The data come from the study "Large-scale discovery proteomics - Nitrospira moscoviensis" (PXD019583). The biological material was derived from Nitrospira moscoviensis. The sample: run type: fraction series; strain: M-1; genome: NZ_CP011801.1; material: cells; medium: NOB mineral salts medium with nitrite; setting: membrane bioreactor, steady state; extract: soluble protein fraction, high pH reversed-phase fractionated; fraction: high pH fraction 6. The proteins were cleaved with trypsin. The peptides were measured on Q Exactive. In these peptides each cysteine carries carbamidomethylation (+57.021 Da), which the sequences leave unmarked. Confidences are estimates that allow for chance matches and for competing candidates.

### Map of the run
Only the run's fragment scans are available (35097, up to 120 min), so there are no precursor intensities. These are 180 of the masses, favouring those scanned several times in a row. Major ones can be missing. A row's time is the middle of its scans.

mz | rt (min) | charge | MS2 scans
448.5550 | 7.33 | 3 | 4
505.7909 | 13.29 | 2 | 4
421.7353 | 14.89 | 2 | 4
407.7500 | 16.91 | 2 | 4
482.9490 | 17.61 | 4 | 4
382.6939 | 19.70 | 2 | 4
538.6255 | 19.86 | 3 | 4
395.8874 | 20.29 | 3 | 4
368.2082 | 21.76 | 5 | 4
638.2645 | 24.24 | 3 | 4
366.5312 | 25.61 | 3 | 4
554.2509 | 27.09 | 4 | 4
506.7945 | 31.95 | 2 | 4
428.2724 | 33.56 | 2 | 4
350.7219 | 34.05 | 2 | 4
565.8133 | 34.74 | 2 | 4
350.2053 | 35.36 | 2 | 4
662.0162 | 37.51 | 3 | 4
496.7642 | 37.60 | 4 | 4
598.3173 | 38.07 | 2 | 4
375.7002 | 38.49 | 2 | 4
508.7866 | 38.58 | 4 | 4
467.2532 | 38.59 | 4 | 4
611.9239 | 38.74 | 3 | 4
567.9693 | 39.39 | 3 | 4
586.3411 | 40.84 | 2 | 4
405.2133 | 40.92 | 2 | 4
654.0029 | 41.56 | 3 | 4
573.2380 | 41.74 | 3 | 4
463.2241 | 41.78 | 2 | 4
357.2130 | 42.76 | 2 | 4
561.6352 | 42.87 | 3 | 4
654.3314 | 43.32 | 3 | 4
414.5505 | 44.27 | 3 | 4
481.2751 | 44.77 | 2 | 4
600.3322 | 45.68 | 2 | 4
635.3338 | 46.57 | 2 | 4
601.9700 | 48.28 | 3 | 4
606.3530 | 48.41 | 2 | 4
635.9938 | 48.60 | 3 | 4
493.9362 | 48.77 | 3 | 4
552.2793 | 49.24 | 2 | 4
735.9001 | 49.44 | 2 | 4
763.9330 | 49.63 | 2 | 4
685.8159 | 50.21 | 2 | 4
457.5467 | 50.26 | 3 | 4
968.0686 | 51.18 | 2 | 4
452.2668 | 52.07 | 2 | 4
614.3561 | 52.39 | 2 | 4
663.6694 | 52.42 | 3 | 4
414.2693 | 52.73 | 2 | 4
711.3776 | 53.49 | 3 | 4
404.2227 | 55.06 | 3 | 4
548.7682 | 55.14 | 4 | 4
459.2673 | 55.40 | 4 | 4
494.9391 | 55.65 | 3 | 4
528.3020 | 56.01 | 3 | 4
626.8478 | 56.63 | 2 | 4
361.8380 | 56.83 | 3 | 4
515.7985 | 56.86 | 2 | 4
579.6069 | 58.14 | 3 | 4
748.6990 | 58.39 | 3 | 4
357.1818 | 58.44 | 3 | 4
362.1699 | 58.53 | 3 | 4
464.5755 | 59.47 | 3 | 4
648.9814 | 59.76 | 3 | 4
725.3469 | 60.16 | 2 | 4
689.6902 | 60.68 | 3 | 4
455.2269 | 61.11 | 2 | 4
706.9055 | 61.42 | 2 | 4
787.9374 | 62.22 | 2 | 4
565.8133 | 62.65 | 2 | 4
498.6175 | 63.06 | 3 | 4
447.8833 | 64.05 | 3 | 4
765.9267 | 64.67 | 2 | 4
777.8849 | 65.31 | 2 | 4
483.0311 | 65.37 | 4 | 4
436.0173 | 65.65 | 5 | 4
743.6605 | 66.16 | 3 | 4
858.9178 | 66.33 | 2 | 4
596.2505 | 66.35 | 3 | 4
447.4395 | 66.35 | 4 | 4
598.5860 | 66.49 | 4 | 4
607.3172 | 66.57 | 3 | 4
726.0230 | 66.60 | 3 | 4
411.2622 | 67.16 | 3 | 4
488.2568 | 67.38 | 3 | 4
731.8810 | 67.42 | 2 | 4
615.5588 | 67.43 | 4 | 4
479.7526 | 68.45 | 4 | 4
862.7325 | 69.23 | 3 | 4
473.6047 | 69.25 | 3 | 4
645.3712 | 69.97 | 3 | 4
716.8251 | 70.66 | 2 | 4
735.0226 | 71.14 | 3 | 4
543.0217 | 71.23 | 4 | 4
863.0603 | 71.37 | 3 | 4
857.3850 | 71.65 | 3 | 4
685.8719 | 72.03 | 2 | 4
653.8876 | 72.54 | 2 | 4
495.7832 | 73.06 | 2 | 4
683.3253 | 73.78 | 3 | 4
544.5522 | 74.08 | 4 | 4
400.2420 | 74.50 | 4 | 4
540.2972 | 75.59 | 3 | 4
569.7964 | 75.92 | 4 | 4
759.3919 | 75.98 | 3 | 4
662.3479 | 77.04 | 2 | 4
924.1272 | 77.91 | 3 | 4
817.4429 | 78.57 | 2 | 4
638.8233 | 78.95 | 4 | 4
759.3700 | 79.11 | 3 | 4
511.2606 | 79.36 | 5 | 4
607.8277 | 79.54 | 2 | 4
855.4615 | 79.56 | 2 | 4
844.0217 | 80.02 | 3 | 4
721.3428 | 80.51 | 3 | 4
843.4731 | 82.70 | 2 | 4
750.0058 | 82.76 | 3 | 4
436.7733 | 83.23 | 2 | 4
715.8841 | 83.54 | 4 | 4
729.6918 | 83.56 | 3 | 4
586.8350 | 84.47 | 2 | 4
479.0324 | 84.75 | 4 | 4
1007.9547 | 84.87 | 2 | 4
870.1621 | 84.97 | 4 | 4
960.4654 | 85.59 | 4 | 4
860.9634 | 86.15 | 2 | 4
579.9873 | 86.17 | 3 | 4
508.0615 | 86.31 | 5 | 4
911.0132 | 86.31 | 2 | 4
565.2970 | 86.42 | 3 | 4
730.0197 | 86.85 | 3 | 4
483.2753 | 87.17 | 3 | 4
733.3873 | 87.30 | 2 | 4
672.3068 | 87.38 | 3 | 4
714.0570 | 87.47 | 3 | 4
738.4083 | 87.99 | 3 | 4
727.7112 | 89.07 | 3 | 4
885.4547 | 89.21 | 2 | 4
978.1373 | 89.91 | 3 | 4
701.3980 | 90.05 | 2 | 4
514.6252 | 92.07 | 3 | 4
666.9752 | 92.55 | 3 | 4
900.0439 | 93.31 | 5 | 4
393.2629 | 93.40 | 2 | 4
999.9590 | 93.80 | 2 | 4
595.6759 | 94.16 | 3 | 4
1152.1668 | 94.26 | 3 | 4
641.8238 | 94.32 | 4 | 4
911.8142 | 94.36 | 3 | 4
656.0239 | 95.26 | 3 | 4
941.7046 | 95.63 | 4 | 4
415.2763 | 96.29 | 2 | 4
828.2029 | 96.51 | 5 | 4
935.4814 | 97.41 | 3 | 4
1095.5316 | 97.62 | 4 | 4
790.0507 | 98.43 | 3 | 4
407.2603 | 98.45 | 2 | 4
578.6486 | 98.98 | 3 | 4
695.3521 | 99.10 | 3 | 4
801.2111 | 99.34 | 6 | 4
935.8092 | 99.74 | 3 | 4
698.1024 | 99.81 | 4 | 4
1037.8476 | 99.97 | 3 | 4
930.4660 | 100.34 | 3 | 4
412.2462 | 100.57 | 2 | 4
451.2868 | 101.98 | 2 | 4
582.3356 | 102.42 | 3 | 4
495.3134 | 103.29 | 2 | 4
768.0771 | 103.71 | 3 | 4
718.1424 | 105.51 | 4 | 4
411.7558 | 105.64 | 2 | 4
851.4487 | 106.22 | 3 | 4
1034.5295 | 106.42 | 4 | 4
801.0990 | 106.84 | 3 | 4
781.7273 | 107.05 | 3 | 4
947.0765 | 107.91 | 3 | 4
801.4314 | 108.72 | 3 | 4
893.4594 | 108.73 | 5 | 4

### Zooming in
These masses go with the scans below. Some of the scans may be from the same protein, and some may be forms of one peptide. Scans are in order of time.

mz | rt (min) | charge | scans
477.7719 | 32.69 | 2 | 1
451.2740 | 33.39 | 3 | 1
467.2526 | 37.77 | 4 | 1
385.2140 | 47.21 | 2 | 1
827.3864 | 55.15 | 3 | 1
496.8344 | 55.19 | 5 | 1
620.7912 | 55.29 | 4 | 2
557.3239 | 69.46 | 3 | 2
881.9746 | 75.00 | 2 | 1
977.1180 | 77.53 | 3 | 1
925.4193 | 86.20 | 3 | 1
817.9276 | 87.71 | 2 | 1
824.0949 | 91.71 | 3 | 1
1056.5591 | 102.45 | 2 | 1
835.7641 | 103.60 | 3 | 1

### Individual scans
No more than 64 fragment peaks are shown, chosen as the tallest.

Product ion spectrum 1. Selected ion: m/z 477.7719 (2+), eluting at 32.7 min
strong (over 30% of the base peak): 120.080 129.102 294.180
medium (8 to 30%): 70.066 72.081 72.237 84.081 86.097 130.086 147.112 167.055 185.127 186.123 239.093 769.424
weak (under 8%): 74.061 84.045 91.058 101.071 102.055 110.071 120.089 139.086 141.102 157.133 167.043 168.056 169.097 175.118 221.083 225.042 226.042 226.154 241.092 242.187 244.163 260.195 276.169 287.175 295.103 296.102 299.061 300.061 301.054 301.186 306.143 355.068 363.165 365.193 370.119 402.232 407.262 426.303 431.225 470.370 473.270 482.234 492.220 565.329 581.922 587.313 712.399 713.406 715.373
Peak identities: {"147.112": "y1 +K", "260.195": "y2 +L", "407.262": "y3 +F", "565.329": "y5 +GT", "712.399": "y6 +F", "769.424": "y7 +G", "186.123": "b2 +GK", "129.102": "y1-H2O", "130.086": "y1-NH3", "242.187": "y2-H2O", "169.097": "b2-NH3", "306.143": "int(FGT)", "363.165": "int(GFGT)", "74.061": "imm T", "84.081": "imm K-NH3", "86.097": "imm L/I", "120.080": "imm F"}
Top candidate: GKGFGTFLK
Certainty: confident
Source protein: IPT/TIG domain-containing protein (NITMOv2_2480, A0A0K2GD69)

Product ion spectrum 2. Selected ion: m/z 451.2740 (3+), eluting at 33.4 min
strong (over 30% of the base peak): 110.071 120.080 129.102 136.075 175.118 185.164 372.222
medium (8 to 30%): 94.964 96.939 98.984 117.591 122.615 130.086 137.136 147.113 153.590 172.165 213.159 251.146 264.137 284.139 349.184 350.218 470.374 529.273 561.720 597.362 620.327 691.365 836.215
Peak identities: {"147.113": "y1 +K", "597.362": "y5", "529.273": "b5", "129.102": "y1-H2O", "130.086": "y1-NH3", "110.071": "imm H"}
Top candidate: M(+15.99)KGPVLLHVITK
Certainty: fairly confident
Source protein: 1-deoxy-D-xylulose-5-phosphate synthase (dxs, A0A0K2G973)

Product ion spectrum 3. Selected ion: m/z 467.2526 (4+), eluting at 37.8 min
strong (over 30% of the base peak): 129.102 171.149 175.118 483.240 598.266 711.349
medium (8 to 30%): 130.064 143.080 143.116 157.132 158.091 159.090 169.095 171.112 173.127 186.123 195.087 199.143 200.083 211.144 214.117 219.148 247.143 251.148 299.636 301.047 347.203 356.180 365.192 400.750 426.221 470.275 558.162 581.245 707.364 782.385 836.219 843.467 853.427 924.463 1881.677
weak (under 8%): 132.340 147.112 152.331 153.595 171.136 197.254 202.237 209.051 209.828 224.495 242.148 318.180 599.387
Peak identities: none
Top candidate: unidentified

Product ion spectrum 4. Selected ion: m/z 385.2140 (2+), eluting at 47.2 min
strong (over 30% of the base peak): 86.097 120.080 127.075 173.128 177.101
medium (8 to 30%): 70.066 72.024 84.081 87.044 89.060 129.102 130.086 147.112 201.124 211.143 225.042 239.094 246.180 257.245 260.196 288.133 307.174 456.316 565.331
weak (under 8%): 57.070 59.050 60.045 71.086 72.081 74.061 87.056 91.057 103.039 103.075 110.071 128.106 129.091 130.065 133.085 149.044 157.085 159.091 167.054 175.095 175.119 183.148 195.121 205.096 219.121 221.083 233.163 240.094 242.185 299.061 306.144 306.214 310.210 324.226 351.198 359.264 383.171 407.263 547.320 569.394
Relative to scan 1, the neutral mass is about 185.12 Da lighter. The peaks in common include scan 1's y1, y2, y3 and y5.
Peak identities: {"147.112": "y1 +K", "260.196": "y2 +L", "407.263": "y3 +F", "565.331": "y5 +GT", "205.096": "b2 +GF", "129.102": "y1-H2O", "130.086": "y1-NH3", "242.185": "y2-H2O", "547.320": "y5-H2O", "177.101": "a2", "288.133": "int(FGT-H2O)", "306.144": "int(FGT)", "74.061": "imm T", "84.081": "imm K-NH3", "86.097": "imm L/I", "120.080": "imm F"}
Top candidate: GFGTFLK
Certainty: fairly confident
Source protein: IPT/TIG domain-containing protein (NITMOv2_2480, A0A0K2GD69)

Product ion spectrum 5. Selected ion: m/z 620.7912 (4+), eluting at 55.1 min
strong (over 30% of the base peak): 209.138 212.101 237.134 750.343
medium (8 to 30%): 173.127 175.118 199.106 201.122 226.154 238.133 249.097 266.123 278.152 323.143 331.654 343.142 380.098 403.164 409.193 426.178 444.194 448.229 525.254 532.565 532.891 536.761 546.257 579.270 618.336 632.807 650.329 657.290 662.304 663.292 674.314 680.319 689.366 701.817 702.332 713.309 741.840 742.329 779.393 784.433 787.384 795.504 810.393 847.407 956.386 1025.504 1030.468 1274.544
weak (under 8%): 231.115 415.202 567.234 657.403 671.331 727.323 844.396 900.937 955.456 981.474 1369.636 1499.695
Peak identities: {"278.152": "y2 +MK", "409.193": "y3 +M", "546.257": "y4 +H", "674.314": "y5 +Q", "787.384": "y6 +L", "1030.468": "y8 +NE", "1274.544": "y10 +DE", "701.817": "y11(2+) +K", "1499.695": "y12 +P", "750.343": "y12(2+)", "900.937": "y15(2+) +VMA", "237.134": "b2 +HV", "448.229": "b4 +PN", "579.270": "b5 +M", "680.319": "b6 +T", "779.393": "b7 +V", "981.474": "b9 +MA", "657.290": "y5-NH3", "741.840": "y12-NH3(2+)", "662.304": "b6-H2O", "663.292": "b6-NH3", "331.654": "b6-H2O(2+)", "209.138": "a2", "173.127": "int(TV-CO)", "201.122": "int(TV)", "212.101": "int(PN)", "226.154": "int(PK)", "231.115": "int(VM)", "266.123": "int(QH)", "343.142": "int(PNM)", "713.309": "int(PKDENE)"}
Top candidate: HVPNMTVMAPKDENELQHMMK
Certainty: confident
Source protein: 1-deoxy-D-xylulose-5-phosphate synthase (dxs, A0A0K2G973)

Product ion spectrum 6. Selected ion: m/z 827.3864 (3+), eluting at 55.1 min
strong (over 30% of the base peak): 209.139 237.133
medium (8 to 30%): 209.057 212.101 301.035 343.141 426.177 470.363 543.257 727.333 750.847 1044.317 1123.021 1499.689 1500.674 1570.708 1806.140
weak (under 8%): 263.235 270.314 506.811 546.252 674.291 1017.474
The same neutral mass as scan 5, at another charge and at about the same time. The peaks in common include that scan's b2, y4 and y12.
Peak identities: {"546.252": "y4", "1499.689": "y12", "1570.708": "y13 +A", "237.133": "b2 +HV", "209.139": "a2", "212.101": "int(PN)", "343.141": "int(PNM)", "543.257": "int(PNMTV)"}
Top candidate: HVPNMTVMAPKDENELQHMMK
Certainty: tentative
Source protein: 1-deoxy-D-xylulose-5-phosphate synthase (dxs, A0A0K2G973), if the peptide is right

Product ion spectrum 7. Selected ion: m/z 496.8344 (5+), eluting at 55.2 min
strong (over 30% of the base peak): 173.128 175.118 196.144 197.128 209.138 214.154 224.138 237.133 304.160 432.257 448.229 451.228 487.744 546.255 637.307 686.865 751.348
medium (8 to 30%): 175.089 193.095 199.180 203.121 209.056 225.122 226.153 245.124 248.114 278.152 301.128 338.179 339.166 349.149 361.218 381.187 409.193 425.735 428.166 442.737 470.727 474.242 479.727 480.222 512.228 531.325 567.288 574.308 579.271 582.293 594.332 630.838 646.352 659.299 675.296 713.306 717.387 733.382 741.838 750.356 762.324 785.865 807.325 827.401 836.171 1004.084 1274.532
The same neutral mass as scan 5, at another charge and at about the same time. Shared peaks include that scan's b2, b4, b5, y2, y3, y4, y10 and y12(2+).
Peak identities: {"278.152": "y2 +MK", "409.193": "y3 +M", "546.255": "y4 +H", "1274.532": "y10", "750.356": "y12(2+) +PK", "785.865": "y13(2+) +A", "237.133": "b2 +HV", "448.229": "b4 +PN", "579.271": "b5 +M", "741.838": "y12-NH3(2+)", "381.187": "b7-H2O(2+)", "209.138": "a2", "713.306": "int(PKDENE)"}
Top candidate: HVPNMTVMAPKDENELQHMMK
Certainty: fairly confident
Source protein: 1-deoxy-D-xylulose-5-phosphate synthase (dxs, A0A0K2G973)
Probable second peptide in the scan: HSGVMFVSDVAVSR (3+), giving y1 175.118, y3 361.218, y4 432.257, b5 512.228, y5 531.325, y6 646.352, b6 659.299, y7 733.382

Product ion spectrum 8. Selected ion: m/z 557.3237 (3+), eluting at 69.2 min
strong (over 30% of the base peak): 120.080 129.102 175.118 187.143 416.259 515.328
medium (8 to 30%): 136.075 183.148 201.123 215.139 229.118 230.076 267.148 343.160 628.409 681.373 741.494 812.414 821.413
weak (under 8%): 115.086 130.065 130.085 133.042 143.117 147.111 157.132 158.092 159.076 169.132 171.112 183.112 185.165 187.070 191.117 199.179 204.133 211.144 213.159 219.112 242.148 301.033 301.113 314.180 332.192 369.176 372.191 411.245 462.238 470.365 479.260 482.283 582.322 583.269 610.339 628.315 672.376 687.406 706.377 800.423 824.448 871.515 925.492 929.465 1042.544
Peak identities: {"175.118": "y1 +R", "416.259": "y4 +GLA", "515.328": "y5 +V", "628.409": "y6 +I", "741.494": "y7 +L", "219.112": "b2 +FA", "800.423": "b7", "929.465": "b8 +E", "1042.544": "b9 +L", "158.092": "y1-NH3", "191.117": "a2", "143.117": "int(GL-CO)", "171.112": "int(GL)", "183.148": "int(PL-CO)", "185.165": "int(IV-CO)", "201.123": "int(LD-CO)", "211.144": "int(PL)", "213.159": "int(IV)", "229.118": "int(LD)", "242.148": "int(GLA)", "583.269": "int(PLDQE)", "120.080": "imm F"}
Top candidate: FAKPLDQELIVGLAR
Certainty: confident
Source protein: 1-deoxy-D-xylulose-5-phosphate synthase (dxs, A0A0K2G973)

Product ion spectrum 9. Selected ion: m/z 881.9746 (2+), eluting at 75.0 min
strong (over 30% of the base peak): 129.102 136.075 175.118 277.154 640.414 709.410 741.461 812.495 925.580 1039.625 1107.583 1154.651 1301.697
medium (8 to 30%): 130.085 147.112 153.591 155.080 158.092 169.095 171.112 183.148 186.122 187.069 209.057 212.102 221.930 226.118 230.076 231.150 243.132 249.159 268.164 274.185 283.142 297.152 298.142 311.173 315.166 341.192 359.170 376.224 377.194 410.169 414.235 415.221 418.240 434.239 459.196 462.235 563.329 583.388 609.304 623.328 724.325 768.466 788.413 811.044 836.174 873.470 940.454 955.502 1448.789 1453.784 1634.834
Peak identities: {"175.118": "y1 +R", "274.185": "y2 +V", "583.388": "y5 +PLV", "640.414": "y6 +G", "741.461": "y7 +T", "812.495": "y8 +A", "925.580": "y9 +L", "1039.625": "y10 +N", "1154.651": "y11 +D", "1448.789": "y13 +FF", "1634.834": "y15 +GE", "186.122": "b2 +KG", "315.166": "b3 +E", "462.235": "b4 +F", "609.304": "b5 +F", "724.325": "b6 +D", "158.092": "y1-NH3", "169.095": "b2-NH3", "297.152": "b3-H2O", "298.142": "b3-NH3", "434.239": "a4", "873.470": "p-NH3(2+)", "155.080": "int(GP)", "187.069": "int(GE)", "230.076": "int(DN)", "268.164": "int(GPL)", "410.169": "int(FFD)"}
Top candidate: KGEFFDNLATGPLVVR
Certainty: confident
Source protein: IPT/TIG domain-containing protein (NITMOv2_2480, A0A0K2GD69)

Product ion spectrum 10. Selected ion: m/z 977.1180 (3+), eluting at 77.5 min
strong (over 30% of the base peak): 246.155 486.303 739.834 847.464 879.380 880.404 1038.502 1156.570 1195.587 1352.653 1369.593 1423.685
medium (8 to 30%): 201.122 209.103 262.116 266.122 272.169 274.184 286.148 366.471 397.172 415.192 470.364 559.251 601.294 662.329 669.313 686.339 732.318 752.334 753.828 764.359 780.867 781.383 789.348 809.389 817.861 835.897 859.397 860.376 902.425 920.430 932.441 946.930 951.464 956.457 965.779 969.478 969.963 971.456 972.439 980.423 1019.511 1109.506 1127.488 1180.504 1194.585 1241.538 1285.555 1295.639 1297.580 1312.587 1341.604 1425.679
Peak identities: {"246.155": "y2 +AR", "662.329": "y6", "809.389": "y7 +F", "951.464": "y9 +AA", "1038.502": "y10 +S", "1194.585": "y12 +GV", "1295.639": "y13 +T", "1352.653": "y14 +G", "1423.685": "y15 +A", "780.867": "y16(2+) +H", "286.148": "b2 +RE", "415.192": "b3 +E", "601.294": "b5 +SV", "764.359": "b6 +Y", "879.380": "b7 +D", "980.423": "b8 +T", "1127.488": "b9 +F", "1241.538": "b10 +N", "1312.587": "b11 +A", "1369.593": "b12 +G", "753.828": "b13(2+) +H", "789.348": "b14(2+) +A", "817.861": "b15(2+) +G", "835.897": "y18-H2O(2+)", "1109.506": "b9-H2O", "1341.604": "a12", "971.456": "p-NH3(3+)", "209.103": "int(HA)", "262.116": "int(FN)", "266.122": "int(AGH)", "1195.587": "y12 13C"}
Top candidate: REESVYDTFNAGHAGTGVSAAFGMVEAR
Certainty: confident
Source protein: 1-deoxy-D-xylulose-5-phosphate synthase (dxs, A0A0K2G973)

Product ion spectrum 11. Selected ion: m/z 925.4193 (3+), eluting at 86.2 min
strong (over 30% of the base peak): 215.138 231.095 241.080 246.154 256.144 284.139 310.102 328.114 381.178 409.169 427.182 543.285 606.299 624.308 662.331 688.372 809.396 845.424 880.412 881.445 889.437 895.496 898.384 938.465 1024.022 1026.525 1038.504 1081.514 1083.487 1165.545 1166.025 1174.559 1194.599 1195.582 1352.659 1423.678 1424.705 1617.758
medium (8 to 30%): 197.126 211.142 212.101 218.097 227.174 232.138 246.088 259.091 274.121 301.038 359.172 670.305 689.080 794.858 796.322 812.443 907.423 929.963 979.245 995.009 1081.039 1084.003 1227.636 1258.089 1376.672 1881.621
Peak identities: {"246.154": "y2 +AR", "662.331": "y6", "809.396": "y7 +F", "1038.504": "y10 +SAA", "1194.599": "y12 +GV", "1352.659": "y14 +GT", "1423.678": "y15 +A", "1617.758": "y17 +GH", "1083.487": "y22(2+)", "1258.089": "y25(2+) +SVY", "259.091": "b2 +EE", "241.080": "b2-H2O", "328.114": "b3-H2O", "427.182": "b4-H2O", "231.095": "a2"}
Top candidate: EESVYDTFNAGHAGTGVSAAFGMVEAR via the M+1 peak
Certainty: fairly confident
Source protein: 1-deoxy-D-xylulose-5-phosphate synthase (dxs, A0A0K2G973)

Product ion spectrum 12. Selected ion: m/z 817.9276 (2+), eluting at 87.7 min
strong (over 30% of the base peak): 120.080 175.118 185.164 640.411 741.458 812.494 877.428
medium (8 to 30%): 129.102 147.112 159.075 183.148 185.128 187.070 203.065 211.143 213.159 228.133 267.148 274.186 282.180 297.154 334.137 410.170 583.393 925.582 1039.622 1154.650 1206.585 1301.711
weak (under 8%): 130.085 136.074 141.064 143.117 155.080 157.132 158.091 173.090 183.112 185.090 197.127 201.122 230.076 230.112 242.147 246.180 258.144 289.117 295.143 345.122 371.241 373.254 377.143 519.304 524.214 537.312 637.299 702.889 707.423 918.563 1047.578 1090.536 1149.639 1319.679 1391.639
Relative to scan 9, the neutral mass is about 128.09 Da lighter. Shared peaks include that scan's y2, y5, y6, y7, y8, y9, y10 and y11. Moved by the same mass: that scan's b3 to 187.070 (b2 here), b4 to 334.137 (b3 here).
Peak identities: {"175.118": "y1 +R", "274.186": "y2 +V", "373.254": "y3 +V", "583.393": "y5 +PL", "640.411": "y6 +G", "741.458": "y7 +T", "812.494": "y8 +A", "925.582": "y9 +L", "1039.622": "y10 +N", "1154.650": "y11 +D", "1301.711": "y12 +F", "187.070": "b2 +GE", "334.137": "b3 +F", "158.091": "y1-NH3", "159.075": "a2", "155.080": "int(GP)", "157.132": "int(LA-CO)", "173.090": "int(AT)", "183.148": "int(PL-CO)", "185.128": "int(LA)", "185.164": "int(LV-CO)", "211.143": "int(PL)", "213.159": "int(LV)", "228.133": "int(NL)", "230.076": "int(DN)", "230.112": "int(ATG)", "267.148": "int(FF-CO)", "295.143": "int(FF)", "377.143": "int(FDN)", "410.170": "int(FFD)", "524.214": "int(FFDN)", "120.080": "imm F"}
Top candidate: GEFFDNLATGPLVVR
Certainty: confident
Source protein: IPT/TIG domain-containing protein (NITMOv2_2480, A0A0K2GD69)

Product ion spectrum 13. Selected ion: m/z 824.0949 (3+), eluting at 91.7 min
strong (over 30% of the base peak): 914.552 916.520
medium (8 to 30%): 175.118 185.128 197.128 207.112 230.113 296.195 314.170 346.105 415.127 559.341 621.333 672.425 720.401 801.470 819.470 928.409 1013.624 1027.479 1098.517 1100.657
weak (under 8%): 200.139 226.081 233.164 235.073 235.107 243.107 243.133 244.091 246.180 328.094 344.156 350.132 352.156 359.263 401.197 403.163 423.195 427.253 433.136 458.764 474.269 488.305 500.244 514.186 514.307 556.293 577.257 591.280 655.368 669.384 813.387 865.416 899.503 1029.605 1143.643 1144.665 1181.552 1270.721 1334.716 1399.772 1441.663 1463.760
Peak identities: {"175.118": "y1 +R", "474.269": "y4 +AID", "621.333": "y5 +F", "720.401": "y6 +V", "819.470": "y7 +V", "916.520": "y8 +P", "458.764": "y8(2+)", "1029.605": "y9 +L", "1143.643": "y10 +N", "235.107": "b2 +AY", "350.132": "b3 +D", "577.257": "b5 +QV", "813.387": "b7 +VH", "928.409": "b8 +D", "1027.479": "b9 +V", "1098.517": "b10 +A", "1441.663": "b13 +TQN", "899.503": "y8-NH3", "1181.552": "b11-H2O", "591.280": "b11-H2O(2+)", "207.112": "a2", "197.128": "int(PV)", "230.113": "int(TQ)", "243.107": "int(QN)", "244.091": "int(DQ)", "296.195": "int(PVV)", "344.156": "int(TQN)", "423.195": "int(HDVA)"}
Top candidate: AYDQVVHDVATQNLPVVFAIDR
Certainty: confident
Source protein: 1-deoxy-D-xylulose-5-phosphate synthase (dxs, A0A0K2G973)
Probable second peptide in the scan: AIESM(+15.99)SVLELAELVK (2+), giving b2 185.128, y2 246.180, b3 314.170, y3 359.263, y4 488.305, y5 559.341, y6 672.425, y7 801.470, y8 914.552, y9 1013.624, y10 1100.657, y12 1334.716, y13 1463.760

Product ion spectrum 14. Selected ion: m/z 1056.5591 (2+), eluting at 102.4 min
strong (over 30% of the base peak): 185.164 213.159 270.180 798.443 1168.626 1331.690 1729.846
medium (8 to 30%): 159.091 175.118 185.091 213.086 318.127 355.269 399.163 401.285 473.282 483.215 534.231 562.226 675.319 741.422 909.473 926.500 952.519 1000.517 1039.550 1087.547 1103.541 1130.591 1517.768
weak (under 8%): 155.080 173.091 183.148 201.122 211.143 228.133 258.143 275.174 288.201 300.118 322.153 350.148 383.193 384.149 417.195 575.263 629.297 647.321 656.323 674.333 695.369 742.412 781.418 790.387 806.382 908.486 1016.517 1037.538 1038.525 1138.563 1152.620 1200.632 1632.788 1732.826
Peak identities: {"175.118": "y1 +R", "288.201": "y2 +L", "401.285": "y3 +L", "741.422": "y6 +PQD", "798.443": "y7 +G", "926.500": "y8 +Q", "1168.626": "y10 +IE", "1331.690": "y11 +Y", "1517.768": "y12 +W", "1632.788": "y13 +D", "1729.846": "y14 +P", "213.159": "b2 +VL", "270.180": "b3 +G", "781.418": "b7", "908.486": "y8-H2O", "909.473": "y8-NH3", "1037.538": "y9-H2O", "1038.525": "y9-NH3", "1039.550": "b9-H2O", "185.164": "a2", "155.080": "int(GP)", "183.148": "int(LP-CO)", "185.091": "int(PD-CO)", "211.143": "int(LP)", "213.086": "int(PD)", "322.153": "int(WY-CO)", "350.148": "int(WY)", "383.193": "int(GLPD)", "399.163": "int(PDW)", "562.226": "int(PDWY)", "159.091": "imm W"}
Top candidate: VLGLPDWYIEQGPQDLLR
Certainty: confident
Source protein: 1-deoxy-D-xylulose-5-phosphate synthase (dxs, A0A0K2G973)

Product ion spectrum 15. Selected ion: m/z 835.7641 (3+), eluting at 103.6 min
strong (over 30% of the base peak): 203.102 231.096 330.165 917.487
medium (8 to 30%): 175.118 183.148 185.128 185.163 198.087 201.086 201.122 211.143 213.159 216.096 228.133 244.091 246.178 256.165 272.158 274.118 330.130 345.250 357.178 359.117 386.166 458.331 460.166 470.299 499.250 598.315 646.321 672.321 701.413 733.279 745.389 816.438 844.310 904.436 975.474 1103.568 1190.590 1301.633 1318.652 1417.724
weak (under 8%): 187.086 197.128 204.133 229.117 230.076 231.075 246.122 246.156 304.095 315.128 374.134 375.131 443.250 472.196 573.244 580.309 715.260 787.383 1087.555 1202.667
Peak identities: {"246.178": "y2 +VK", "345.250": "y3 +V", "458.331": "y4 +I", "701.413": "y6 +NE", "816.438": "y7 +D", "917.487": "y8 +T", "1103.568": "y9 +W", "1190.590": "y10 +S", "1318.652": "y11 +Q", "1417.724": "y12 +V", "231.096": "b2 +TE", "330.165": "b3 +V", "443.250": "b4 +L", "904.436": "b9", "975.474": "b10 +A", "1301.633": "y11-NH3", "203.102": "a2", "185.128": "int(AL)", "185.163": "int(VL-CO)", "198.087": "int(QS-H2O)", "201.122": "int(EV-CO)", "213.159": "int(VL)", "216.096": "int(QS)", "228.133": "int(VQ)", "229.117": "int(EV)", "230.076": "int(DN)", "244.091": "int(NE)", "246.122": "int(SW-CO)", "256.165": "int(AAL)", "274.118": "int(SW)", "315.128": "int(N(+0.98)GAA)", "357.178": "int(NEI)", "359.117": "int(DNE)", "460.166": "int(TDNE)"}
Top candidate: TEVLFN(+0.98)GAAALVQSWTDNEIVVK
Certainty: fairly confident
Source protein: IPT/TIG domain-containing protein (NITMOv2_2480, A0A0K2GD69)

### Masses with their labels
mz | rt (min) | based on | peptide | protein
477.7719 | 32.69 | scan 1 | GKGFGTFLK | IPT/TIG domain-containing protein (A0A0K2GD69)
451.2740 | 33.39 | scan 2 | M(+15.99)KGPVLLHVITK | dxs
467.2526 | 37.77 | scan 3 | not assigned | -
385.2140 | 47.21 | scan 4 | GFGTFLK | IPT/TIG domain-containing protein (A0A0K2GD69)
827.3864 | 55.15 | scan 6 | HVPNMTVMAPKDENELQHMMK (uncertain) | dxs, if the peptide is right
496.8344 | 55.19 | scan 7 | HVPNMTVMAPKDENELQHMMK | dxs
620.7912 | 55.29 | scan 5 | HVPNMTVMAPKDENELQHMMK | dxs
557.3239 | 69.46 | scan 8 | FAKPLDQELIVGLAR | dxs
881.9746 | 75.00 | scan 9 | KGEFFDNLATGPLVVR | IPT/TIG domain-containing protein (A0A0K2GD69)
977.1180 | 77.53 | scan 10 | REESVYDTFNAGHAGTGVSAAFGMVEAR | dxs
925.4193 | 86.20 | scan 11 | EESVYDTFNAGHAGTGVSAAFGMVEAR via the M+1 peak | dxs
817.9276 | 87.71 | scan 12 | GEFFDNLATGPLVVR | IPT/TIG domain-containing protein (A0A0K2GD69)
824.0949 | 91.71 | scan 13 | AYDQVVHDVATQNLPVVFAIDR | dxs
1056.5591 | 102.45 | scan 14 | VLGLPDWYIEQGPQDLLR | dxs
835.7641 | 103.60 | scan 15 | TEVLFN(+0.98)GAAALVQSWTDNEIVVK | IPT/TIG domain-containing protein (A0A0K2GD69)

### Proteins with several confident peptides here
- Scans 1, 4, 9, 12 and 15: 5 peptides of IPT/TIG domain-containing protein (NITMOv2_2480, A0A0K2GD69). These scans cover residues 423-431, 469-491 and 503-518 of its 568 residues.
- Scans 2, 5, 7, 8, 10, 11, 13 and 14: 7 peptides of 1-deoxy-D-xylulose-5-phosphate synthase (dxs, A0A0K2G973). These scans cover residues 103-130, 269-280, 395-416, 438-458, 535-549 and 586-603 of its 648 residues. Scan 6 may belong here too.